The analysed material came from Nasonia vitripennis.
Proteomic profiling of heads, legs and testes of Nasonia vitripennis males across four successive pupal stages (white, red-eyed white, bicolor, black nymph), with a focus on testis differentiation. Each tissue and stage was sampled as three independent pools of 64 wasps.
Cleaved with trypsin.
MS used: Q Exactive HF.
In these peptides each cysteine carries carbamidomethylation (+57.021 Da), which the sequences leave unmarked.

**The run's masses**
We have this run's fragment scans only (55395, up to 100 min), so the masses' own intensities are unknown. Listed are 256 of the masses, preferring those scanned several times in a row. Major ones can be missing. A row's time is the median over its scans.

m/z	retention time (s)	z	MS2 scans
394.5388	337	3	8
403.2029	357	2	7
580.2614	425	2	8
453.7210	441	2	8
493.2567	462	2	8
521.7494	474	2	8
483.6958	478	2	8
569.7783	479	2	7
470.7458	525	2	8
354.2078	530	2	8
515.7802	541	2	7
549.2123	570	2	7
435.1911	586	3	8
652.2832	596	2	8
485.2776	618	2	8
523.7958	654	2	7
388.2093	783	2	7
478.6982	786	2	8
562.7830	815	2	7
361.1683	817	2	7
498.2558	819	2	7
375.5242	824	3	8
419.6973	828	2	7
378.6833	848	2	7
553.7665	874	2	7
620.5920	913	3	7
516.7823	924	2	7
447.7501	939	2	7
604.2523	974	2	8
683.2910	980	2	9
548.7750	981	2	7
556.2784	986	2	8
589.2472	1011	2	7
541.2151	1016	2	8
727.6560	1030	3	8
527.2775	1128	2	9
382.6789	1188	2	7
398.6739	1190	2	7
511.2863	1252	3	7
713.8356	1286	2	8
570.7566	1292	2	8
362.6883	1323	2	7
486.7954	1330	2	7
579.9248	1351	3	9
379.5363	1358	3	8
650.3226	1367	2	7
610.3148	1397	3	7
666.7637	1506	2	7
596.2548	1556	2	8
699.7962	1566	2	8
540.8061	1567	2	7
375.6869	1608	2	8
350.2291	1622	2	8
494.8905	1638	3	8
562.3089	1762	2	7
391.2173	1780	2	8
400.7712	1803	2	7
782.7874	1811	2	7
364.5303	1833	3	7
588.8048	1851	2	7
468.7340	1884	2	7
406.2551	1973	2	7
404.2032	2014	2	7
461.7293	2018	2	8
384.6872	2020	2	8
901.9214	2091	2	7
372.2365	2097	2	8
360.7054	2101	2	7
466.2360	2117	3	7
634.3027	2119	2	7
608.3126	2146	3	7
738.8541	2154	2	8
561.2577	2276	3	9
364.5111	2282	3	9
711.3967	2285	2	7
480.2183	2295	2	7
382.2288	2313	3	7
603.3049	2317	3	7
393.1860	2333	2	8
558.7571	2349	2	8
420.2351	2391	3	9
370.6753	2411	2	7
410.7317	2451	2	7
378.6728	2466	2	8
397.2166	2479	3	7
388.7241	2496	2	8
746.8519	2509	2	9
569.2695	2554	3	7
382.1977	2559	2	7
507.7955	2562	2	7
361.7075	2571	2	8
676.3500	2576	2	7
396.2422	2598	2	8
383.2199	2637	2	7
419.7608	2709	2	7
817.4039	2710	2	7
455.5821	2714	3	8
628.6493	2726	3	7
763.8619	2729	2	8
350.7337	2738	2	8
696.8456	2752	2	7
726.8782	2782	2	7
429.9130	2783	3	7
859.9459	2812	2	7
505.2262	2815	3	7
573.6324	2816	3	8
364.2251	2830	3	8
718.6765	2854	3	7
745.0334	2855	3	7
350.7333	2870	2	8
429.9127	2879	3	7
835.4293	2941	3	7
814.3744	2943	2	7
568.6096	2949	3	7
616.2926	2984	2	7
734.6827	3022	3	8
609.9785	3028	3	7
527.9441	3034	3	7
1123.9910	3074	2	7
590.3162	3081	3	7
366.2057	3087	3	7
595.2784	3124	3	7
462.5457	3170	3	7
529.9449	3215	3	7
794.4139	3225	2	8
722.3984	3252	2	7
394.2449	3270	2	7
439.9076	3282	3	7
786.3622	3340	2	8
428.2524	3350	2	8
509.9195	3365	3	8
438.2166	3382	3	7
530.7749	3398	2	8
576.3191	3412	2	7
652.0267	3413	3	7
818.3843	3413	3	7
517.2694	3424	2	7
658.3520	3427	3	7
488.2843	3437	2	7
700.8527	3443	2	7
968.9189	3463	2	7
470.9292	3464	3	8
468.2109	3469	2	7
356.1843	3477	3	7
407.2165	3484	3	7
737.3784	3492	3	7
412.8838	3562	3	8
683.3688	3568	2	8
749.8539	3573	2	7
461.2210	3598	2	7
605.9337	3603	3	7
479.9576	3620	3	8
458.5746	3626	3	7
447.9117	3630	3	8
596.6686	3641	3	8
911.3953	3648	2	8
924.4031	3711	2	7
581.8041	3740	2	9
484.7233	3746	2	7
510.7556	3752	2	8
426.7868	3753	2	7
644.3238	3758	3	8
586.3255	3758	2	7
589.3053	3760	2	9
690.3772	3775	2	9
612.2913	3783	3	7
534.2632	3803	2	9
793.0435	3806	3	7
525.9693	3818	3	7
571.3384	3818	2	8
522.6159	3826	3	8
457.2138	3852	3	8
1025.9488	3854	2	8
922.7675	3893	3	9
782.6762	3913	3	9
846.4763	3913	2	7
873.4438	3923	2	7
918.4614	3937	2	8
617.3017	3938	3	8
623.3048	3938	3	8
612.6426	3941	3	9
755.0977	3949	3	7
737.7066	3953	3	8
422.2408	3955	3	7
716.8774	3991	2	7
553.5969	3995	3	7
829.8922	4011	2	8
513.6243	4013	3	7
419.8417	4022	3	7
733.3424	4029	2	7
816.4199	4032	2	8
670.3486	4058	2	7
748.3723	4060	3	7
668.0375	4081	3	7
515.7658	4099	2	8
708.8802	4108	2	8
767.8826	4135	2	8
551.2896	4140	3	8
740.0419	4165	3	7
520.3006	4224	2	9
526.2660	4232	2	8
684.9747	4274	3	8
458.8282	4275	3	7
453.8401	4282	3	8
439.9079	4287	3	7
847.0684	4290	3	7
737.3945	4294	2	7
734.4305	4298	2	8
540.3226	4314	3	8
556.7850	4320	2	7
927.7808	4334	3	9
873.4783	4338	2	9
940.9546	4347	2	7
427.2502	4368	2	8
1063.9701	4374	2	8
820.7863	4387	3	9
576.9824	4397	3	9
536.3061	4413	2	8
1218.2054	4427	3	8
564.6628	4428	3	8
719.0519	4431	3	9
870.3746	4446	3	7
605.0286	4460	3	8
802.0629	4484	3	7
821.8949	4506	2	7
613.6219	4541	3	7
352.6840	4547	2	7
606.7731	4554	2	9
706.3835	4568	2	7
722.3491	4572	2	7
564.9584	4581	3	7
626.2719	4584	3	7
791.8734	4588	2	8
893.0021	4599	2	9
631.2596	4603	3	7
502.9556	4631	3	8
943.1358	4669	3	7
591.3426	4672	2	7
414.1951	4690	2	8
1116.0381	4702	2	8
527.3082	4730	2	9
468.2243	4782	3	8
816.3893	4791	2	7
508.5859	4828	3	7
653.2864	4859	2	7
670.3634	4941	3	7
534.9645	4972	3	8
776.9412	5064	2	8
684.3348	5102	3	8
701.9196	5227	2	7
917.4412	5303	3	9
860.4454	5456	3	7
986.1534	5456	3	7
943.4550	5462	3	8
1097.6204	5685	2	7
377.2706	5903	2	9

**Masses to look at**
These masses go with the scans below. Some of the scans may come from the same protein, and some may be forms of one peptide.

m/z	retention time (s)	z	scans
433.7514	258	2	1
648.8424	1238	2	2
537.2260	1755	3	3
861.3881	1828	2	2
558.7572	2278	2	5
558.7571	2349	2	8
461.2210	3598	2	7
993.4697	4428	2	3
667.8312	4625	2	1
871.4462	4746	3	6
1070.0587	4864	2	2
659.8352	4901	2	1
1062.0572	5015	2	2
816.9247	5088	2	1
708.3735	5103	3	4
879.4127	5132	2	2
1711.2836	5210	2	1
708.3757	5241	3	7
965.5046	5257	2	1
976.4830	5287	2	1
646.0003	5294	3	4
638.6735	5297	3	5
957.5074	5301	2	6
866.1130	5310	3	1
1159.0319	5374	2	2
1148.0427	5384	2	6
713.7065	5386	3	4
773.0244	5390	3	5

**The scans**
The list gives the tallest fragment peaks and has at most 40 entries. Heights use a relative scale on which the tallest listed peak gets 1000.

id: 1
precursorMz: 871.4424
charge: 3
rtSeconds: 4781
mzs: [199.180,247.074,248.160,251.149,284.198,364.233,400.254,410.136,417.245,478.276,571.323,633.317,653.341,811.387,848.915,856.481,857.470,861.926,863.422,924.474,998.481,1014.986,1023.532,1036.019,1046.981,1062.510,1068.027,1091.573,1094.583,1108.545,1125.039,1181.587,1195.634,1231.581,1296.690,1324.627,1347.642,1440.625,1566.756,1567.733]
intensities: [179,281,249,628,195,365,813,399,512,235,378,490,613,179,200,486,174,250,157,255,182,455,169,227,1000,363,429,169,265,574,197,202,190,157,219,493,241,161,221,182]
Peak annotations: 248.16 is y2, 811.39 is y6, 924.47 is y7, 1023.53 is y8, 1094.58 is y9, 1195.63 is y10, 1296.69 is y11, 1068.03 is y19 2+, 1125.04 is y20 2+, 1181.59 is y21 2+, 251.15 is b2, 364.23 is b3, 478.28 is b4, 1036.02 is y19-CH4SO 2+, 284.20 is internal AVI
Ranked matches:
1) IHINPGM(ox)FTAAFTTAVIYREDTK [90%]

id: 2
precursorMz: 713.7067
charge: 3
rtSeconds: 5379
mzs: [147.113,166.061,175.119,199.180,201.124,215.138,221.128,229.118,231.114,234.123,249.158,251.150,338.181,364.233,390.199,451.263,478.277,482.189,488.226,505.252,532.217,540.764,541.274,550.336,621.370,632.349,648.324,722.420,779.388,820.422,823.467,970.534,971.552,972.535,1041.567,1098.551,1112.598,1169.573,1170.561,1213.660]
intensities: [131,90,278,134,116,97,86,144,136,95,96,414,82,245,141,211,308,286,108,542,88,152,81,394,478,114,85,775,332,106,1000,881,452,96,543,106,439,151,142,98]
Compared with scan 1, this peptide measures about 473.21 Da lighter. Shared peaks include scan 1's b2, b3 and b4. Moved by the same mass: scan 1's y6 to 338.18 (y2 here), y7 to 451.26 (y3 here), y8 to 550.34 (y4 here), y9 to 621.37 (y5 here), y10 to 722.42 (y6 here).
Peak annotations: 175.12 is y1, 338.18 is y2, 451.26 is y3, 550.34 is y4, 621.37 is y5, 722.42 is y6, 823.47 is y7, 970.53 is y8, 1041.57 is y9, 1112.60 is y10, 1213.66 is y11, 251.15 is b2, 364.23 is b3, 478.28 is b4, 632.35 is b6, 779.39 is b7, 390.20 is b7 2+, 1098.55 is b10, 1169.57 is b11, 505.25 is b9-H2O 2+, 540.76 is b10-H2O 2+
Ranked matches:
1) IHINPGM(ox)FTAAFTTAVIYR [99%]

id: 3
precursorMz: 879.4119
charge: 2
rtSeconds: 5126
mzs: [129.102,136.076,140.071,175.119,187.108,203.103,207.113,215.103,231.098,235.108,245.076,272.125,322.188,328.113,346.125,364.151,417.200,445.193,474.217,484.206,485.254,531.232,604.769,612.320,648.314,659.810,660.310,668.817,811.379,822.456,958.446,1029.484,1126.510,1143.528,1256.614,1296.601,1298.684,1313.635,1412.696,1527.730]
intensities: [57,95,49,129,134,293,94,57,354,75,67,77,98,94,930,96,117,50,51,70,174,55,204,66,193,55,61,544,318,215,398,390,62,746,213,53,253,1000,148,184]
Peak annotations: 175.12 is y1, 322.19 is y2, 485.25 is y3, 648.31 is y4, 811.38 is y5, 958.45 is y6, 1029.48 is y7, 1143.53 is y8, 1256.61 is y9, 1313.64 is y10, 1412.70 is y11, 1527.73 is y12, 231.10 is b2, 346.13 is b3, 445.19 is b4, 1126.51 is y8-NH3, 1296.60 is y10-NH3, 328.11 is b3-H2O, 484.21 is b5-H2O, 203.10 is a2, 417.20 is a4, 187.11 is internal DV-CO, 215.10 is internal DV, 245.08 is internal ED, 272.13 is internal DVG, 136.08 is imm(Y)
Ranked matches:
1) TEDVGLNAFYYYFR [99%]

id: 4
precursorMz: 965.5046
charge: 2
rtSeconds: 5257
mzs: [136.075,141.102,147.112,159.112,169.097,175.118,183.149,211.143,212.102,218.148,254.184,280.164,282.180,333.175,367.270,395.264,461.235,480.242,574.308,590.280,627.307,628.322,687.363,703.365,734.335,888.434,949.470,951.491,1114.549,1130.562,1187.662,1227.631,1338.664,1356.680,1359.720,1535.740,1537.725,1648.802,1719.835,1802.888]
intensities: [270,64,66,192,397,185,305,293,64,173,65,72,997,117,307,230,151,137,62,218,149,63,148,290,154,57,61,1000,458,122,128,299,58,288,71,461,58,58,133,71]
Peak annotations: nothing assigned
Ranked matches: no confident match

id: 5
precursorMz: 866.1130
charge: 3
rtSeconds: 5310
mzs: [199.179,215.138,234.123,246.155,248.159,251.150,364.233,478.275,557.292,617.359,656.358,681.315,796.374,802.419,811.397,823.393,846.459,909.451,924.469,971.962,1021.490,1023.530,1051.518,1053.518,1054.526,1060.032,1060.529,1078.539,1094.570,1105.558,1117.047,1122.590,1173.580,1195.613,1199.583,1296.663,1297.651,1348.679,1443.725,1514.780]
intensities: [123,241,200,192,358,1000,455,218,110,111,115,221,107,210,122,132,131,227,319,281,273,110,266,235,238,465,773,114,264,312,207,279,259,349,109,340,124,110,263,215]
Relative to scan 1, this peptide measures about 15.99 Da lighter. Shared peaks include that scan's b4, y2, y6, y7, y8, y9, y10 and y11. Moved by the same mass, divided by the ion's charge: scan 1's y19 2+ to 1060.03, y20 2+ to 1117.05, y21 2+ to 1173.58.
Peak annotations: 248.16 is y2, 811.40 is y6, 924.47 is y7, 1023.53 is y8, 1094.57 is y9, 1195.61 is y10, 1296.66 is y11, 1443.73 is y12, 1514.78 is y13, 1060.03 is y19 2+, 1117.05 is y20 2+, 1173.58 is y21 2+, 251.15 is b2, 364.23 is b3, 478.28 is b4, 1051.52 is y19-NH3 2+, 1060.53 is y19 2+ isotope
Ranked matches:
1) IHINPGMFTAAFTTAVIYREDTK [99%]

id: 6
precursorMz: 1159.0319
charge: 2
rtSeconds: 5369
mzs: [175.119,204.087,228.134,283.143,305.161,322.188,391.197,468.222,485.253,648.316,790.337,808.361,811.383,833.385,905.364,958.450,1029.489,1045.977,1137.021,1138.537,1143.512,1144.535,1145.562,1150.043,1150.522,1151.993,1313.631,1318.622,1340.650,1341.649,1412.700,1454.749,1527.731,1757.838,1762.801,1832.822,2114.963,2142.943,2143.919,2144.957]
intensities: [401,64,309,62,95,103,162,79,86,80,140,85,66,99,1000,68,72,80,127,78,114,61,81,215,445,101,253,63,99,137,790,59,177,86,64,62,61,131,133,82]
Relative to scan 3, this peptide measures about 559.24 Da heavier. The peaks in common include that scan's y4, y5, y6, y7, y8, y10, y11 and y12. Shifted by that mass: scan 3's b2 to 790.34 (b6 here), b3 to 905.36 (b7 here).
Peak annotations: 175.12 is y1, 322.19 is y2, 485.25 is y3, 648.32 is y4, 811.38 is y5, 958.45 is y6, 1029.49 is y7, 1143.51 is y8, 1313.63 is y10, 1412.70 is y11, 1527.73 is y12, 228.13 is b2, 391.20 is b3, 790.34 is b6, 905.36 is b7, 1832.82 is b15, 2142.94 is b17, 305.16 is y2-NH3, 468.22 is y3-NH3, 1762.80 is y14-NH3, 2114.96 is a17, 1150.04 is p-H2O 2+, 1150.52 is p-NH3 2+
Ranked matches:
1) LNYFTEDVGLNAFYYYFR with a sodium ion in place of a proton (+21.982 Da); the site is not settled [90%]

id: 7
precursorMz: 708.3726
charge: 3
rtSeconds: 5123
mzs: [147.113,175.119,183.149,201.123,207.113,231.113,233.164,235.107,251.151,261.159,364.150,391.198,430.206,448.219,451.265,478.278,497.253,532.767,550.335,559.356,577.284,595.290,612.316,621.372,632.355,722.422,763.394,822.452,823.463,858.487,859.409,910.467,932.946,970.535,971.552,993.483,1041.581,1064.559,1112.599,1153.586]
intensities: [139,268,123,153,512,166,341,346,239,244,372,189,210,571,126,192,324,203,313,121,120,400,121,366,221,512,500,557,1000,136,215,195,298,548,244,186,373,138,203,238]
Relative to scan 2, the neutral mass is about 16.00 Da lighter. Recurring here: that scan's y3, y4, y5, y6, y7, y8, y9 and y10. Moved by the same mass: scan 2's b7 to 763.39, b11 to 1153.59.
Peak annotations: 175.12 is y1, 451.27 is y3, 550.34 is y4, 621.37 is y5, 722.42 is y6, 823.46 is y7, 970.54 is y8, 1041.58 is y9, 1112.60 is y10, 251.15 is b2, 478.28 is b4, 632.36 is b6, 763.39 is b7, 910.47 is b8, 1153.59 is b11, 993.48 is b9-H2O, 497.25 is b9-H2O 2+, 532.77 is b10-H2O 2+, 391.20 is internal FTAA
Ranked matches:
1) IHINPGMFTAAFTTAVIYR [99%]

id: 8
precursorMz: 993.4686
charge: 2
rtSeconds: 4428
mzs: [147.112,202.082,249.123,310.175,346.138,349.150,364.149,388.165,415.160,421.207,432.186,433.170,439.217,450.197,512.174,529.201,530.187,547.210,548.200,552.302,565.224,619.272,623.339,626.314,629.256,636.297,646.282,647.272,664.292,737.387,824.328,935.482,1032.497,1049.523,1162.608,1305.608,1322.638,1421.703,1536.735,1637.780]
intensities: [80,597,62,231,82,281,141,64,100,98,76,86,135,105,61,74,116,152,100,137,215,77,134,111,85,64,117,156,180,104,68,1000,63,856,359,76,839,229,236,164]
Peak annotations: 147.11 is y1, 310.18 is y2, 439.22 is y3, 552.30 is y4, 623.34 is y5, 737.39 is y6, 935.48 is y8, 1049.52 is y9, 1162.61 is y10, 1322.64 is y11, 1421.70 is y12, 1536.74 is y13, 1637.78 is y14, 202.08 is b2, 349.15 is b3, 450.20 is b4, 565.22 is b5, 664.29 is b6, 824.33 is b7, 421.21 is y3-H2O, 1032.50 is y9-NH3, 1305.61 is y11-NH3, 432.19 is b4-H2O, 433.17 is b4-NH3, 547.21 is b5-H2O, 548.20 is b5-NH3, 646.28 is b6-H2O, 647.27 is b6-NH3, 636.30 is a6, 249.12 is internal FT, 346.14 is internal FTD-H2O, 364.15 is internal FTD, 388.17 is internal CIN, 626.31 is internal PTNALE
Ranked matches:
1) SNFTDVCINPTNALEYK [99%]

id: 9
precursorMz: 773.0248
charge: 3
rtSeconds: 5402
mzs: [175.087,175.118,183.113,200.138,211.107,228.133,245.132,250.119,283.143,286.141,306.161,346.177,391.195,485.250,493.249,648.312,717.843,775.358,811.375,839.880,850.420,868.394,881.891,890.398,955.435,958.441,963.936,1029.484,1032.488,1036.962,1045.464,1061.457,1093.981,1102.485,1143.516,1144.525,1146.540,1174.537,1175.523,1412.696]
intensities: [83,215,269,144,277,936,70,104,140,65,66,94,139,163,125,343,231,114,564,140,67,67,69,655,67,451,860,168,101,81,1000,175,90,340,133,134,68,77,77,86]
The same neutral mass as scan 6, at another charge. A modification may sit on another residue here, which would move the fragments between the two sites. The peaks in common include that scan's y1, y3, y4, y5, y6, y7, y8 and y11.
Peak annotations: 175.12 is y1, 485.25 is y3, 648.31 is y4, 811.38 is y5, 958.44 is y6, 1029.48 is y7, 1143.52 is y8, 1412.70 is y11, 775.36 is y12 2+, 839.88 is y13 2+, 890.40 is y14 2+, 963.94 is y15 2+, 1045.46 is y16 2+, 1102.49 is y17 2+, 228.13 is b2, 391.20 is b3, 1061.46 is b9, 1174.54 is b10, 881.89 is y14-NH3 2+, 1036.96 is y16-NH3 2+, 1093.98 is y17-NH3 2+, 211.11 is b2-NH3, 200.14 is a2, 1146.54 is a10, 1144.53 is y8 isotope
Ranked matches:
1) LNYFTEDVGLNAFYYYFR with a sodium ion in place of a proton (+21.982 Da) (unlocalised) [90%]

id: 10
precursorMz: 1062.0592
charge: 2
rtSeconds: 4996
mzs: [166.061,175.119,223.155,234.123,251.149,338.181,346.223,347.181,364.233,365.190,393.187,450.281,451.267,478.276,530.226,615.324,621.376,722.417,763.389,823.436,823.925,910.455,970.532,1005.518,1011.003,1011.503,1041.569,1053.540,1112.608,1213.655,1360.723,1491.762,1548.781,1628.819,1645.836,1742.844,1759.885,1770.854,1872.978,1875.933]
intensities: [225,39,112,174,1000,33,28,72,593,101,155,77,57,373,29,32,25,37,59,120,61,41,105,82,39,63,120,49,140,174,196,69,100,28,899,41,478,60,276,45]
The same neutral mass as scan 7, at another charge, but 2 min earlier. The peaks in common include scan 7's b8, y1, y3, y5, y6, y8, y9 and y10.
Peak annotations: 175.12 is y1, 338.18 is y2, 451.27 is y3, 621.38 is y5, 722.42 is y6, 970.53 is y8, 1041.57 is y9, 1112.61 is y10, 1213.66 is y11, 1360.72 is y12, 1491.76 is y13, 1548.78 is y14, 1645.84 is y15, 1759.89 is y16, 1872.98 is y17, 1005.52 is y18 2+, 251.15 is b2, 364.23 is b3, 478.28 is b4, 763.39 is b7, 910.46 is b8, 1011.50 is b9, 1628.82 is y15-NH3, 1742.84 is y16-NH3, 346.22 is b3-H2O, 615.32 is b6-NH3, 223.16 is a2, 450.28 is a4, 1053.54 is p-NH3 2+, 365.19 is internal HIN
Ranked matches:
1) IHINPGMFTAAFTTAVIYR [99%]

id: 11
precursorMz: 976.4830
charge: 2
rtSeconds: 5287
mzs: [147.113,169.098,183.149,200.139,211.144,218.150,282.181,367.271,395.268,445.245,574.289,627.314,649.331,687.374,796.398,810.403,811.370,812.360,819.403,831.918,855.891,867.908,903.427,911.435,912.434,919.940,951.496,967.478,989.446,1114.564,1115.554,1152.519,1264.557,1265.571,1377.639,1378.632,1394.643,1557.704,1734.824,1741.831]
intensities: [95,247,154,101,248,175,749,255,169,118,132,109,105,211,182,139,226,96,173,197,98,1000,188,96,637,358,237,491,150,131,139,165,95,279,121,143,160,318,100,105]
Peak annotations: 147.11 is y1, 218.15 is y2, 627.31 is y5, 951.50 is y8, 1114.56 is y9, 1394.64 is y11, 1557.70 is y12, 1741.83 is y14, 919.94 is y15 2+, 211.14 is b2, 282.18 is b3, 395.27 is b4, 1734.82 is b14, 200.14 is y2-H2O, 911.44 is y15-NH3 2+, 183.15 is a2, 367.27 is a4, 967.48 is p-H2O 2+, 169.10 is internal PA, 445.25 is internal PAIY
Ranked matches:
1) LPAIYEIYPNLFFDAK + a potassium ion in place of a proton (+37.956 Da) (site open) [90%]

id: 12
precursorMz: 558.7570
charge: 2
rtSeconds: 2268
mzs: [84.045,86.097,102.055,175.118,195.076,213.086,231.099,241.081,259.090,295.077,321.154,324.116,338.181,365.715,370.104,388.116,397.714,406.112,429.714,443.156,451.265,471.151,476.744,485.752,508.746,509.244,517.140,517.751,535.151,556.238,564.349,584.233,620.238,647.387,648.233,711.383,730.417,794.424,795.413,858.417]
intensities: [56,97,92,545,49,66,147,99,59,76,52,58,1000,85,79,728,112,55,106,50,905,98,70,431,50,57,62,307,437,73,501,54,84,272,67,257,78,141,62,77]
Peak annotations: 175.12 is y1, 338.18 is y2, 451.27 is y3, 564.35 is y4, 711.38 is y5, 858.42 is y6, 429.71 is y6 2+, 259.09 is b2, 321.15 is y2-NH3, 647.39 is y5-CH4SO, 794.42 is y6-CH4SO, 397.71 is y6-CH4SO 2+, 241.08 is b2-H2O, 388.12 is b3-H2O, 535.15 is b4-H2O, 648.23 is b5-H2O, 102.06 is a1, 231.10 is a2, 295.08 is internal M(ox)M(ox), 84.05 is imm(E-H2O), 86.10 is imm(L/I)
Ranked matches:
1) EEM(ox)M(ox)LLYR [99%]

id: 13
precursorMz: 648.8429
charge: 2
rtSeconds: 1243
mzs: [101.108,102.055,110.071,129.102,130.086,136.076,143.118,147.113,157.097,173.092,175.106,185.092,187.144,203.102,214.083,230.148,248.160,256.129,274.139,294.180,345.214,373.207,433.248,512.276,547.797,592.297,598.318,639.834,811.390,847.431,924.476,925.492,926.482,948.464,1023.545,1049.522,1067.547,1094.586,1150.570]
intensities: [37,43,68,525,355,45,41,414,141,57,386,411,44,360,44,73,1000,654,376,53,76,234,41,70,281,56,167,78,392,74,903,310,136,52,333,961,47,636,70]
Compared with scan 5, the neutral mass is about 1299.65 Da lighter. Recurring here: scan 5's y2, y6, y7, y8 and y9.
Peak annotations: 147.11 is y1, 248.16 is y2, 811.39 is y6, 924.48 is y7, 1023.55 is y8, 512.28 is y8 2+, 1094.59 is y9, 547.80 is y9 2+, 598.32 is y10 2+, 203.10 is b2, 274.14 is b3, 373.21 is b4, 1049.52 is b9, 1150.57 is b10, 129.10 is y1-H2O, 130.09 is y1-NH3, 230.15 is y2-H2O, 185.09 is b2-H2O, 256.13 is b3-H2O, 175.11 is a2, 345.21 is a4, 639.83 is p-H2O 2+, 173.09 is internal TA, 101.11 is imm(K), 102.06 is imm(E), 136.08 is imm(Y)
Ranked matches:
1) TTAVIYREDTK [99%]

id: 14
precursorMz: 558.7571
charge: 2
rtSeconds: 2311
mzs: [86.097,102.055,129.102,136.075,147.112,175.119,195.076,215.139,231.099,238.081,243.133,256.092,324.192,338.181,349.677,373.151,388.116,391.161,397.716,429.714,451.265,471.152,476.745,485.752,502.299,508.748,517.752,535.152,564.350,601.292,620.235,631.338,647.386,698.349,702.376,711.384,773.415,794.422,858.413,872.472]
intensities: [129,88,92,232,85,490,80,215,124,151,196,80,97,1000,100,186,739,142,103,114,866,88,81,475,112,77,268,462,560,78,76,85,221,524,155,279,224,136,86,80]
Same precursor as scan 12. Shared peaks include scan 12's y1, y2, y3, y4, y5, y6 and y6 2+.
Peak annotations: 175.12 is y1, 338.18 is y2, 451.27 is y3, 564.35 is y4, 711.38 is y5, 858.41 is y6, 429.71 is y6 2+, 647.39 is y5-CH4SO, 794.42 is y6-CH4SO, 397.72 is y6-CH4SO 2+, 388.12 is b3-H2O, 535.15 is b4-H2O, 102.06 is a1, 231.10 is a2, 86.10 is imm(L/I), 136.08 is imm(Y)
Ranked matches:
1) EEM(ox)M(ox)LLYR [99%]

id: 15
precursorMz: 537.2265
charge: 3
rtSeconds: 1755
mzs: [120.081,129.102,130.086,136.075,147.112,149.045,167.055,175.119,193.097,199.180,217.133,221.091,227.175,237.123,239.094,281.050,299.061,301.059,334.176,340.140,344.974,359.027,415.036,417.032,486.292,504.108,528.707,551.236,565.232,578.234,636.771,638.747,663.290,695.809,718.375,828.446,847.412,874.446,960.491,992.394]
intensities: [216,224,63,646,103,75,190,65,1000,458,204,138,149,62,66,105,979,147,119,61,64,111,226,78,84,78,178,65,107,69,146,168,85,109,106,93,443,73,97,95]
Peak annotations: 237.12 is y2, 334.18 is y3, 221.09 is b2, 578.23 is b5, 992.39 is b9, 565.23 is b10 2+, 638.75 is b11 2+, 193.10 is a2, 120.08 is imm(F), 136.08 is imm(Y)
Ranked matches:
1) GYGYHGYGHHM(ox)PFA [80%]

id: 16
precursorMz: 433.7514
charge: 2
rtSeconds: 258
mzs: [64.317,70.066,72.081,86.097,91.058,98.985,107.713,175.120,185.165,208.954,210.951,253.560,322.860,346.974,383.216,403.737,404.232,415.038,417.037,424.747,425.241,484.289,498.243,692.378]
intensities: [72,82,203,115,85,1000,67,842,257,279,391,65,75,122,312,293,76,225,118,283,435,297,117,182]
Peak annotations: 175.12 is y1, 383.22 is y3, 498.24 is y4, 484.29 is b4, 185.17 is a2, 424.75 is p-H2O 2+, 425.24 is p-NH3 2+, 72.08 is imm(V), 86.10 is imm(L/I)
Ranked matches:
1) VIRDAHR [55%]

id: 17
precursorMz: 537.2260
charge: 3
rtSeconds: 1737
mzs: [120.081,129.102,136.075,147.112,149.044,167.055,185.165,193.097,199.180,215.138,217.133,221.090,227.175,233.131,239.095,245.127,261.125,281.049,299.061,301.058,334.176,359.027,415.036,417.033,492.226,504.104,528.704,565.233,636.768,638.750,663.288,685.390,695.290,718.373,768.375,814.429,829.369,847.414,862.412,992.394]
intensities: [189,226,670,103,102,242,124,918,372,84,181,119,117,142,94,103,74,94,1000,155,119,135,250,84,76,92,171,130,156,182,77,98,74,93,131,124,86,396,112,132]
Peak annotations: 334.18 is y3, 695.29 is y12 2+, 221.09 is b2, 992.39 is b9, 565.23 is b10 2+, 638.75 is b11 2+, 663.29 is y12-CH4SO 2+, 193.10 is a2, 120.08 is imm(F), 136.08 is imm(Y)
Ranked matches:
1) GYGYHGYGHHM(ox)PFA [50%]

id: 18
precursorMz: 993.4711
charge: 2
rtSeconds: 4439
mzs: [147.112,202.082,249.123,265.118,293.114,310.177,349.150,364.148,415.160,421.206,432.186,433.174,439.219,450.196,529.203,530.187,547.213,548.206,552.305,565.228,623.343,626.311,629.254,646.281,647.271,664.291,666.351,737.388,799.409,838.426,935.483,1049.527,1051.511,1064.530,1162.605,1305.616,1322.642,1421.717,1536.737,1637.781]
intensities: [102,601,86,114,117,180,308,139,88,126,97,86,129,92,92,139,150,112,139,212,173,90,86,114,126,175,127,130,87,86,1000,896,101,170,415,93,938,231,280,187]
Same precursor as scan 8 and at about the same time. Shared peaks include scan 8's y6, y8, y9, y10, y11, y12, y13 and y14.
Peak annotations: 147.11 is y1, 310.18 is y2, 439.22 is y3, 552.31 is y4, 623.34 is y5, 737.39 is y6, 838.43 is y7, 935.48 is y8, 1049.53 is y9, 1162.61 is y10, 1322.64 is y11, 1421.72 is y12, 1536.74 is y13, 1637.78 is y14, 202.08 is b2, 349.15 is b3, 450.20 is b4, 565.23 is b5, 664.29 is b6, 421.21 is y3-H2O, 1305.62 is y11-NH3, 432.19 is b4-H2O, 433.17 is b4-NH3, 547.21 is b5-H2O, 548.21 is b5-NH3, 646.28 is b6-H2O, 647.27 is b6-NH3, 249.12 is internal FT, 265.12 is internal EY-CO, 293.11 is internal EY, 364.15 is internal FTD, 626.31 is internal PTNALE
Ranked matches:
1) SNFTDVCINPTNALEYK [99%]

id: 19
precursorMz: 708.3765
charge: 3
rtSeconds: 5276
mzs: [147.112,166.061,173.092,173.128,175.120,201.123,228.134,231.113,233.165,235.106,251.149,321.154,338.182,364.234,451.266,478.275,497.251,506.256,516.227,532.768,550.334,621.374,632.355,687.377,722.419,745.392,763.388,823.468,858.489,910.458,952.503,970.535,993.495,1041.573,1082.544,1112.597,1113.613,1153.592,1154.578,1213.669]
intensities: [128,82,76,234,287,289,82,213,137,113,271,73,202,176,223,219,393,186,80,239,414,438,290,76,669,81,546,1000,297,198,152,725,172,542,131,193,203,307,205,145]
The same neutral mass as scan 10, in a different charge state, but 5 min later. Recurring here: that scan's y2, y3, y5, y6, y8, y9, y10 and y11.
Peak annotations: 175.12 is y1, 338.18 is y2, 451.27 is y3, 550.33 is y4, 621.37 is y5, 722.42 is y6, 823.47 is y7, 970.54 is y8, 1041.57 is y9, 1112.60 is y10, 1213.67 is y11, 251.15 is b2, 364.23 is b3, 478.28 is b4, 632.36 is b6, 763.39 is b7, 910.46 is b8, 506.26 is b9 2+, 1082.54 is b10, 1153.59 is b11, 321.15 is y2-NH3, 745.39 is b7-H2O, 993.50 is b9-H2O, 497.25 is b9-H2O 2+, 532.77 is b10-H2O 2+, 173.09 is internal TA, 228.13 is internal IN
Ranked matches:
1) IHINPGMFTAAFTTAVIYR [99%]

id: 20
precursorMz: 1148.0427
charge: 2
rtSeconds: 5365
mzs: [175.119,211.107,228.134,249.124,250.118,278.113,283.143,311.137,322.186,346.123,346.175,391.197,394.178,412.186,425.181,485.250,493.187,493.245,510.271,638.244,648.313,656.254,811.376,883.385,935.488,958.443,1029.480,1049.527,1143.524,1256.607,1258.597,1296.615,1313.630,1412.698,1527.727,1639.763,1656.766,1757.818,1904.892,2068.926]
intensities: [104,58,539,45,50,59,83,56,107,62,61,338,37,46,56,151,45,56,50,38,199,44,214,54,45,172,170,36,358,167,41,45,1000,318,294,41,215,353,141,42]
Relative to scan 6, the neutral mass is about 21.98 Da lighter. Shared peaks include that scan's y4, y5, y6, y7, y8, y10, y11 and y12. Moved by the same mass: scan 6's b7 to 883.39.
Peak annotations: 175.12 is y1, 322.19 is y2, 485.25 is y3, 648.31 is y4, 811.38 is y5, 958.44 is y6, 1029.48 is y7, 1143.52 is y8, 1256.61 is y9, 1313.63 is y10, 1412.70 is y11, 1527.73 is y12, 1656.77 is y13, 1757.82 is y14, 1904.89 is y15, 228.13 is b2, 391.20 is b3, 883.39 is b7, 211.11 is b2-NH3, 249.12 is internal FT, 250.12 is internal NY-CO, 278.11 is internal NY, 283.14 is internal YF-CO, 311.14 is internal YF, 346.12 is internal TED, 394.18 is internal YFT-H2O, 412.19 is internal YFT, 425.18 is internal NYF
Ranked matches:
1) LNYFTEDVGLNAFYYYFR [99%]

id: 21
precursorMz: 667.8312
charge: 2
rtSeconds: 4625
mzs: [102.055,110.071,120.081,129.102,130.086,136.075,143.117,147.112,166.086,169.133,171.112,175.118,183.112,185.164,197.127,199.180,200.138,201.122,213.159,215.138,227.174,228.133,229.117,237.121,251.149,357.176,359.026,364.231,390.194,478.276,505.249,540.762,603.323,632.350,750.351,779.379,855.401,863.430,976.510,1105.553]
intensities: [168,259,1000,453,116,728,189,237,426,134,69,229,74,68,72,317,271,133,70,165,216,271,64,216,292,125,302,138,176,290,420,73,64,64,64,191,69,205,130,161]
Against scan 2, this peptide measures about 804.45 Da lighter. Recurring here: that scan's b2, b3, b4, b6, b7 and b7 2+. Shifted by that mass: that scan's y8 to 166.09 (y1 here), y9 to 237.12 (y2 here).
Peak annotations: 166.09 is y1, 237.12 is y2, 251.15 is b2, 364.23 is b3, 478.28 is b4, 632.35 is b6, 779.38 is b7, 390.19 is b7 2+, 505.25 is b9-H2O 2+, 540.76 is b10-H2O 2+, 200.14 is internal IN-CO, 228.13 is internal IN, 110.07 is imm(H), 120.08 is imm(F)
Ranked matches:
1) IHINPGM(ox)FTAAF [98%]

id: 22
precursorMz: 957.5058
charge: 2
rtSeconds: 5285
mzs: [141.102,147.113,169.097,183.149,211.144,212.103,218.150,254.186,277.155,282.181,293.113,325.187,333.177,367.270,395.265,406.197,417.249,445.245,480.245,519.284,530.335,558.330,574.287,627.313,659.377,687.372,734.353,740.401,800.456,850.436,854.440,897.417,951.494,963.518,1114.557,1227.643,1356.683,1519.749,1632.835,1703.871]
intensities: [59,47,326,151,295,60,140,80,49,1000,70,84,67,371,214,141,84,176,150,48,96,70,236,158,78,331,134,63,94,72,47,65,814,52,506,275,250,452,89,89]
Against scan 11, this peptide measures about 37.95 Da lighter. Recurring here: scan 11's b2, b3, b4, y1, y2, y5, y8 and y9. Moved by the same mass: scan 11's y11 to 1356.68, y12 to 1519.75, y14 to 1703.87.
Peak annotations: 147.11 is y1, 218.15 is y2, 333.18 is y3, 480.25 is y4, 627.31 is y5, 740.40 is y6, 854.44 is y7, 951.49 is y8, 1114.56 is y9, 1227.64 is y10, 1356.68 is y11, 1519.75 is y12, 1632.84 is y13, 1703.87 is y14, 211.14 is b2, 282.18 is b3, 395.27 is b4, 558.33 is b5, 687.37 is b6, 800.46 is b7, 963.52 is b8, 183.15 is a2, 254.19 is a3, 367.27 is a4, 530.34 is a5, 659.38 is a6, 141.10 is internal PA-CO, 169.10 is internal PA, 212.10 is internal PN, 277.16 is internal IY, 293.11 is internal YE, 325.19 is internal PNL, 406.20 is internal IYE, 445.25 is internal PAIY, 519.28 is internal IYEI, 574.29 is internal PAIYE, 734.35 is internal PNLFFD
Ranked matches:
1) LPAIYEIYPNLFFDAK [99%]

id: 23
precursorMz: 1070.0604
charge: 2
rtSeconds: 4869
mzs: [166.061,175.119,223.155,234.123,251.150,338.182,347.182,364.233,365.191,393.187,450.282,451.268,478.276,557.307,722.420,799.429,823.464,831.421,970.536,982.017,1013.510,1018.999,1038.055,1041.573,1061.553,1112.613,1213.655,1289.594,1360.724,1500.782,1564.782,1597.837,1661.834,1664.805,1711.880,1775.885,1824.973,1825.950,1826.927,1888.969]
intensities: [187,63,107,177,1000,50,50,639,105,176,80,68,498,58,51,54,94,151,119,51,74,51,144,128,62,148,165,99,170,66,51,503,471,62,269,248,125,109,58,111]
Same neutral mass as scan 2, at another charge, but 8 min earlier. Shared peaks include that scan's y2, y3, y6, y7, y8, y9, y10 and y11.
Peak annotations: 175.12 is y1, 338.18 is y2, 451.27 is y3, 722.42 is y6, 823.46 is y7, 970.54 is y8, 1041.57 is y9, 1112.61 is y10, 1213.66 is y11, 1360.72 is y12, 1564.78 is y14, 1661.83 is y15, 831.42 is y15 2+, 1775.89 is y16, 1888.97 is y17, 1013.51 is y18 2+, 251.15 is b2, 364.23 is b3, 478.28 is b4, 1500.78 is y14-CH4SO, 1597.84 is y15-CH4SO, 1711.88 is y16-CH4SO, 1824.97 is y17-CH4SO, 223.16 is a2, 450.28 is a4, 1038.06 is p-CH4SO 2+, 365.19 is internal HIN
Ranked matches:
1) IHINPGM(ox)FTAAFTTAVIYR [99%]

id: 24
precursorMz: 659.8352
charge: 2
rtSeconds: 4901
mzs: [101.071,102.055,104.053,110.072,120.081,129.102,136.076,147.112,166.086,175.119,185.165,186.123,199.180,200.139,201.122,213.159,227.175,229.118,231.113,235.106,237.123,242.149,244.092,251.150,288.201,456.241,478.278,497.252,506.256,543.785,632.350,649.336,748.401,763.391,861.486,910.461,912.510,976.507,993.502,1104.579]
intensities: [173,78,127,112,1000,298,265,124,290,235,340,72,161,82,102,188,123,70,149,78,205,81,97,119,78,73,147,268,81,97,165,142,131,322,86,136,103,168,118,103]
Compared with scan 21, the neutral mass is about 15.99 Da lighter. Shared peaks include that scan's b2, b4, b6, y1 and y2. Shifted by that mass: scan 21's b7 to 763.39.
Peak annotations: 166.09 is y1, 237.12 is y2, 251.15 is b2, 478.28 is b4, 632.35 is b6, 763.39 is b7, 910.46 is b8, 506.26 is b9 2+, 993.50 is b9-H2O, 497.25 is b9-H2O 2+, 104.05 is imm(M), 110.07 is imm(H), 120.08 is imm(F)
Ranked matches:
1) IHINPGMFTAAF [99%]

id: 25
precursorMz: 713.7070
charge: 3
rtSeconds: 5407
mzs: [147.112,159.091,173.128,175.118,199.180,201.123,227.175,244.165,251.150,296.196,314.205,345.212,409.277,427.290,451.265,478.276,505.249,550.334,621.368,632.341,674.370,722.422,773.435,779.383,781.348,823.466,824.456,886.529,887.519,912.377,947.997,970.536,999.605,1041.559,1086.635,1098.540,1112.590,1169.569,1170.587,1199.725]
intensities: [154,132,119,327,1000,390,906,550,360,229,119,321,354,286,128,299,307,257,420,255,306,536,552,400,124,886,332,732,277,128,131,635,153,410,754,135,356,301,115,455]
Same precursor as scan 2 and at about the same time. Recurring here: scan 2's y3, y4, y5, y6, y7, y8, y9 and y10.
Peak annotations: 175.12 is y1, 451.27 is y3, 550.33 is y4, 621.37 is y5, 722.42 is y6, 823.47 is y7, 970.54 is y8, 1041.56 is y9, 1112.59 is y10, 251.15 is b2, 478.28 is b4, 632.34 is b6, 779.38 is b7, 1098.54 is b10, 1169.57 is b11, 505.25 is b9-H2O 2+
Ranked matches:
1) IHINPGM(ox)FTAAFTTAVIYR [99%]

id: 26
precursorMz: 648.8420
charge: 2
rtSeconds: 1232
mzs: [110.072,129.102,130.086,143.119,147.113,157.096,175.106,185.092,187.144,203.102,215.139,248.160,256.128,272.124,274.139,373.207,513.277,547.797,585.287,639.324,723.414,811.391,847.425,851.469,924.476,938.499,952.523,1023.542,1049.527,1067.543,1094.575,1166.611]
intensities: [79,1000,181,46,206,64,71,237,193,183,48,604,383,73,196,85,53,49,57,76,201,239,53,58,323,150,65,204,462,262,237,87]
The same precursor as scan 13 and at about the same time. The peaks in common include scan 13's b9, y1, y2, y6, y7, y8, y9 and y9 2+.
Peak annotations: 147.11 is y1, 248.16 is y2, 811.39 is y6, 924.48 is y7, 1023.54 is y8, 1094.58 is y9, 547.80 is y9 2+, 203.10 is b2, 274.14 is b3, 373.21 is b4, 1049.53 is b9, 129.10 is y1-H2O, 130.09 is y1-NH3, 185.09 is b2-H2O, 256.13 is b3-H2O, 175.11 is a2
Ranked matches:
1) TTAVIYREDTK [99%]

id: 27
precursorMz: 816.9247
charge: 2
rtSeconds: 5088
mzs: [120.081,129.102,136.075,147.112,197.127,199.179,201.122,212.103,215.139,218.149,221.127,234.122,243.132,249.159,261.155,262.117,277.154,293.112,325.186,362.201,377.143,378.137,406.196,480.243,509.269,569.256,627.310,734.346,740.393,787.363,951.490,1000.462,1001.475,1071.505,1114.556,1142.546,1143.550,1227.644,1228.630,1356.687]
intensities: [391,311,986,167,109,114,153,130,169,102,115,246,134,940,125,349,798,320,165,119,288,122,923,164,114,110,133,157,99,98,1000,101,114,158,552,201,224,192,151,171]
Relative to scan 22, the neutral mass is about 281.16 Da lighter. Shared peaks include scan 22's y2, y4, y5, y6, y8, y9, y10 and y11.
Peak annotations: 147.11 is y1, 218.15 is y2, 480.24 is y4, 627.31 is y5, 740.39 is y6, 951.49 is y8, 1114.56 is y9, 1227.64 is y10, 1356.69 is y11, 277.15 is b2, 406.20 is b3, 129.10 is y1-H2O, 201.12 is y2-NH3, 249.16 is a2, 212.10 is internal PN, 215.14 is internal EI-CO, 243.13 is internal EI, 293.11 is internal YE, 325.19 is internal PNL, 569.26 is internal YEIY, 734.35 is internal PNLFFD, 120.08 is imm(F), 136.08 is imm(Y)
Ranked matches:
1) IYEIYPNLFFDAK [90%]

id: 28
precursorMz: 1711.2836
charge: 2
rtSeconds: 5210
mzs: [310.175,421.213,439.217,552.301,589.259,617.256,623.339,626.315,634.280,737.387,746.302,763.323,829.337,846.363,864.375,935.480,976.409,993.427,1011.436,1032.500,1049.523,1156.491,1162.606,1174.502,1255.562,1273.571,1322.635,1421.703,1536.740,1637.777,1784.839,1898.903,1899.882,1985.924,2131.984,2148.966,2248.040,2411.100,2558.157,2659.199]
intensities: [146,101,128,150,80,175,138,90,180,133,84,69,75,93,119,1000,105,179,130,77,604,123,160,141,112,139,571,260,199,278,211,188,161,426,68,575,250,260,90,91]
Against scan 18, the neutral mass is about 1435.62 Da heavier. Recurring here: that scan's y6, y8, y9, y10, y11, y12, y13 and y14.
Peak annotations: 310.18 is y2, 439.22 is y3, 552.30 is y4, 623.34 is y5, 737.39 is y6, 935.48 is y8, 1049.52 is y9, 1162.61 is y10, 1322.64 is y11, 1421.70 is y12, 1536.74 is y13, 1637.78 is y14, 1784.84 is y15, 1898.90 is y16, 1985.92 is y17, 2148.97 is y18, 2248.04 is y19, 2411.10 is y20, 2558.16 is y21, 634.28 is b6, 763.32 is b7, 864.38 is b8, 1011.44 is b9, 1174.50 is b10, 1273.57 is b11, 1032.50 is y9-NH3, 617.26 is b6-NH3, 746.30 is b7-NH3, 846.36 is b8-H2O, 993.43 is b9-H2O, 1156.49 is b10-H2O, 1255.56 is b11-H2O, 626.32 is internal PTNALE
Ranked matches:
1) GSFENVETFYVYSNFTDVCINPTNALEYK [99%]

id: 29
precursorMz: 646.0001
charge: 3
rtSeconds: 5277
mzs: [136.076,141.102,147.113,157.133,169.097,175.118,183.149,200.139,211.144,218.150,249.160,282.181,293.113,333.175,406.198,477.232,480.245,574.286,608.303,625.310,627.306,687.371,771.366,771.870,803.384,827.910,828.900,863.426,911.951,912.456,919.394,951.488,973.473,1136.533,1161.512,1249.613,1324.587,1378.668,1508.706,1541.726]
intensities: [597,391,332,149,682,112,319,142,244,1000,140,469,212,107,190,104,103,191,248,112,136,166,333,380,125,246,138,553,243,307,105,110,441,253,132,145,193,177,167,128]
Peak annotations: nothing assigned
Ranked matches: none found

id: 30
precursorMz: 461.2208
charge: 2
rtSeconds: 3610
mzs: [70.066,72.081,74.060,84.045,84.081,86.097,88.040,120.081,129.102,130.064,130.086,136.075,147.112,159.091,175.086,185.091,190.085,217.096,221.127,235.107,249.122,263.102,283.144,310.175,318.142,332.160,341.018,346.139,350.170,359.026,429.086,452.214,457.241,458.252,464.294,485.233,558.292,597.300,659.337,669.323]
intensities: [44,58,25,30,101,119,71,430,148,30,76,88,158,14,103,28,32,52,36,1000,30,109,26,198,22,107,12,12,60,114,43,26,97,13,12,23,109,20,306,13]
Peak annotations: 147.11 is y1, 310.18 is y2, 457.24 is y3, 558.29 is y4, 659.34 is y5, 263.10 is b2, 129.10 is y1-H2O, 130.09 is y1-NH3, 346.14 is b3-H2O, 88.04 is a1, 235.11 is a2, 452.21 is p-H2O 2+, 221.13 is internal FT-CO, 249.12 is internal FT, 332.16 is internal FTT-H2O, 350.17 is internal FTT, 74.06 is imm(T), 84.08 is imm(K-NH3), 120.08 is imm(F), 136.08 is imm(Y)
Ranked matches:
1) DFTTFYK [99%]

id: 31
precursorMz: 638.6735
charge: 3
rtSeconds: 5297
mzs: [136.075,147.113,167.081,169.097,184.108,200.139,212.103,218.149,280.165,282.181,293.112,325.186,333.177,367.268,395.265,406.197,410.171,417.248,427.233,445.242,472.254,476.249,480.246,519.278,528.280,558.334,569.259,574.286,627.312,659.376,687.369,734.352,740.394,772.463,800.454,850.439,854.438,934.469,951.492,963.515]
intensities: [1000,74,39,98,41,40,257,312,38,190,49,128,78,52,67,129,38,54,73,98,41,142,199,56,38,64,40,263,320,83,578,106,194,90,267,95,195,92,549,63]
Same neutral mass as scan 22, in a different charge state and at about the same time. The peaks in common include scan 22's y1, y2, y3, y4, y5, y6, y7 and y8.
Peak annotations: 147.11 is y1, 218.15 is y2, 333.18 is y3, 480.25 is y4, 627.31 is y5, 740.39 is y6, 854.44 is y7, 951.49 is y8, 476.25 is y8 2+, 282.18 is b3, 395.27 is b4, 558.33 is b5, 687.37 is b6, 800.45 is b7, 963.52 is b8, 200.14 is y2-H2O, 934.47 is y8-NH3, 367.27 is a4, 659.38 is a6, 772.46 is a7, 169.10 is internal PA, 184.11 is internal PN-CO, 212.10 is internal PN, 293.11 is internal YE, 325.19 is internal PNL, 406.20 is internal IYE, 410.17 is internal FFD, 445.24 is internal PAIY, 472.25 is internal PNLF, 519.28 is internal IYEI, 569.26 is internal YEIY, 574.29 is internal PAIYE, 734.35 is internal PNLFFD, 136.08 is imm(Y)
Ranked matches:
1) LPAIYEIYPNLFFDAK [99%]

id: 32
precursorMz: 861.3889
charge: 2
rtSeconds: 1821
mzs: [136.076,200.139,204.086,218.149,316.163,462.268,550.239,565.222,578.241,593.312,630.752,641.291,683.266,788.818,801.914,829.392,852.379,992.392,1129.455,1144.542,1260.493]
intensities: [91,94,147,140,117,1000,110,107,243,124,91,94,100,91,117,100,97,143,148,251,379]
Peak annotations: 218.15 is y2, 462.27 is y4, 593.31 is y5, 1144.54 is y10, 641.29 is y11 2+, 578.24 is b5, 992.39 is b9, 1129.46 is b10, 1260.49 is b11, 630.75 is b11 2+, 200.14 is y2-H2O, 550.24 is a5, 852.38 is p-H2O 2+, 316.16 is internal PFA, 136.08 is imm(Y)
Ranked matches:
1) GYGYHGYGHHMPFAK [90%]

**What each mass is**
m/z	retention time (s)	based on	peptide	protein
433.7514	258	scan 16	VIRDAHR (uncertain)	Uncharacterized protein (A0A7M7IX93), if the peptide is right
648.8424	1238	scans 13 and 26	TTAVIYREDTK	Uncharacterized protein (A0A7M7IX93)
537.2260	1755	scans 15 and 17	GYGYHGYGHHM(ox)PFA (uncertain)	Uncharacterized protein (A0A7M7IX93), if the peptide is right
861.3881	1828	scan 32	GYGYHGYGHHMPFAK	Uncharacterized protein (A0A7M7IX93)
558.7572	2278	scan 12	EEM(ox)M(ox)LLYR	Uncharacterized protein (A0A7M7IX93)
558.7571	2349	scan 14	EEM(ox)M(ox)LLYR	Uncharacterized protein (A0A7M7IX93)
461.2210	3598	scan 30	DFTTFYK	Uncharacterized protein (A0A7M7IX93)
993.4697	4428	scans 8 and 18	SNFTDVCINPTNALEYK	Uncharacterized protein (A0A7M7IX93)
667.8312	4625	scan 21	IHINPGM(ox)FTAAF	Uncharacterized protein (A0A7M7IX93)
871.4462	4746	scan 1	IHINPGM(ox)FTAAFTTAVIYREDTK	Uncharacterized protein (A0A7M7IX93)
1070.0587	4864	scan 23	IHINPGM(ox)FTAAFTTAVIYR	Uncharacterized protein (A0A7M7IX93)
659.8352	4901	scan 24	IHINPGMFTAAF	Uncharacterized protein (A0A7M7IX93)
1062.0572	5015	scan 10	IHINPGMFTAAFTTAVIYR	Uncharacterized protein (A0A7M7IX93)
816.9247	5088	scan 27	IYEIYPNLFFDAK	Uncharacterized protein (A0A7M7IX93)
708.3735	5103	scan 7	IHINPGMFTAAFTTAVIYR	Uncharacterized protein (A0A7M7IX93)
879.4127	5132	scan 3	TEDVGLNAFYYYFR	Uncharacterized protein (A0A7M7IX93)
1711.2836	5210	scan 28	GSFENVETFYVYSNFTDVCINPTNALEYK	Uncharacterized protein (A0A7M7IX93)
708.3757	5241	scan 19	IHINPGMFTAAFTTAVIYR	Uncharacterized protein (A0A7M7IX93)
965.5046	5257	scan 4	not assigned	-
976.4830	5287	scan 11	LPAIYEIYPNLFFDAK, carrying a potassium ion in place of a proton (+37.956 Da) at an undetermined site	Uncharacterized protein (A0A7M7IX93)
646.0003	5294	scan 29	not assigned	-
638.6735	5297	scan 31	LPAIYEIYPNLFFDAK	Uncharacterized protein (A0A7M7IX93)
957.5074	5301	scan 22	LPAIYEIYPNLFFDAK	Uncharacterized protein (A0A7M7IX93)
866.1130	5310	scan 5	IHINPGMFTAAFTTAVIYREDTK	Uncharacterized protein (A0A7M7IX93)
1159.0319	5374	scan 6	LNYFTEDVGLNAFYYYFR and a sodium ion in place of a proton (+21.982 Da), position not fixed by the fragments	Uncharacterized protein (A0A7M7IX93)
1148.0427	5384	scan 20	LNYFTEDVGLNAFYYYFR	Uncharacterized protein (A0A7M7IX93)
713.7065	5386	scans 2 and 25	IHINPGM(ox)FTAAFTTAVIYR	Uncharacterized protein (A0A7M7IX93)
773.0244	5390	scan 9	LNYFTEDVGLNAFYYYFR plus a sodium ion in place of a proton (+21.982 Da), site not determined	Uncharacterized protein (A0A7M7IX93)

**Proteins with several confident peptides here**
- Scans 1, 2, 3, 5, 6, 7, 8, 9, 10, 11, 12, 13, 14, 18, 19, 20, 21, 22, 23, 24, 25, 26, 27, 28, 30, 31 and 32: 13 peptides of Uncharacterized protein (A0A7M7IX93). These scans cover residues 106-113, 120-126, 133-155, 159-174 and 187-248 of its 698 residues. Scans 15, 16 and 17 may belong here too.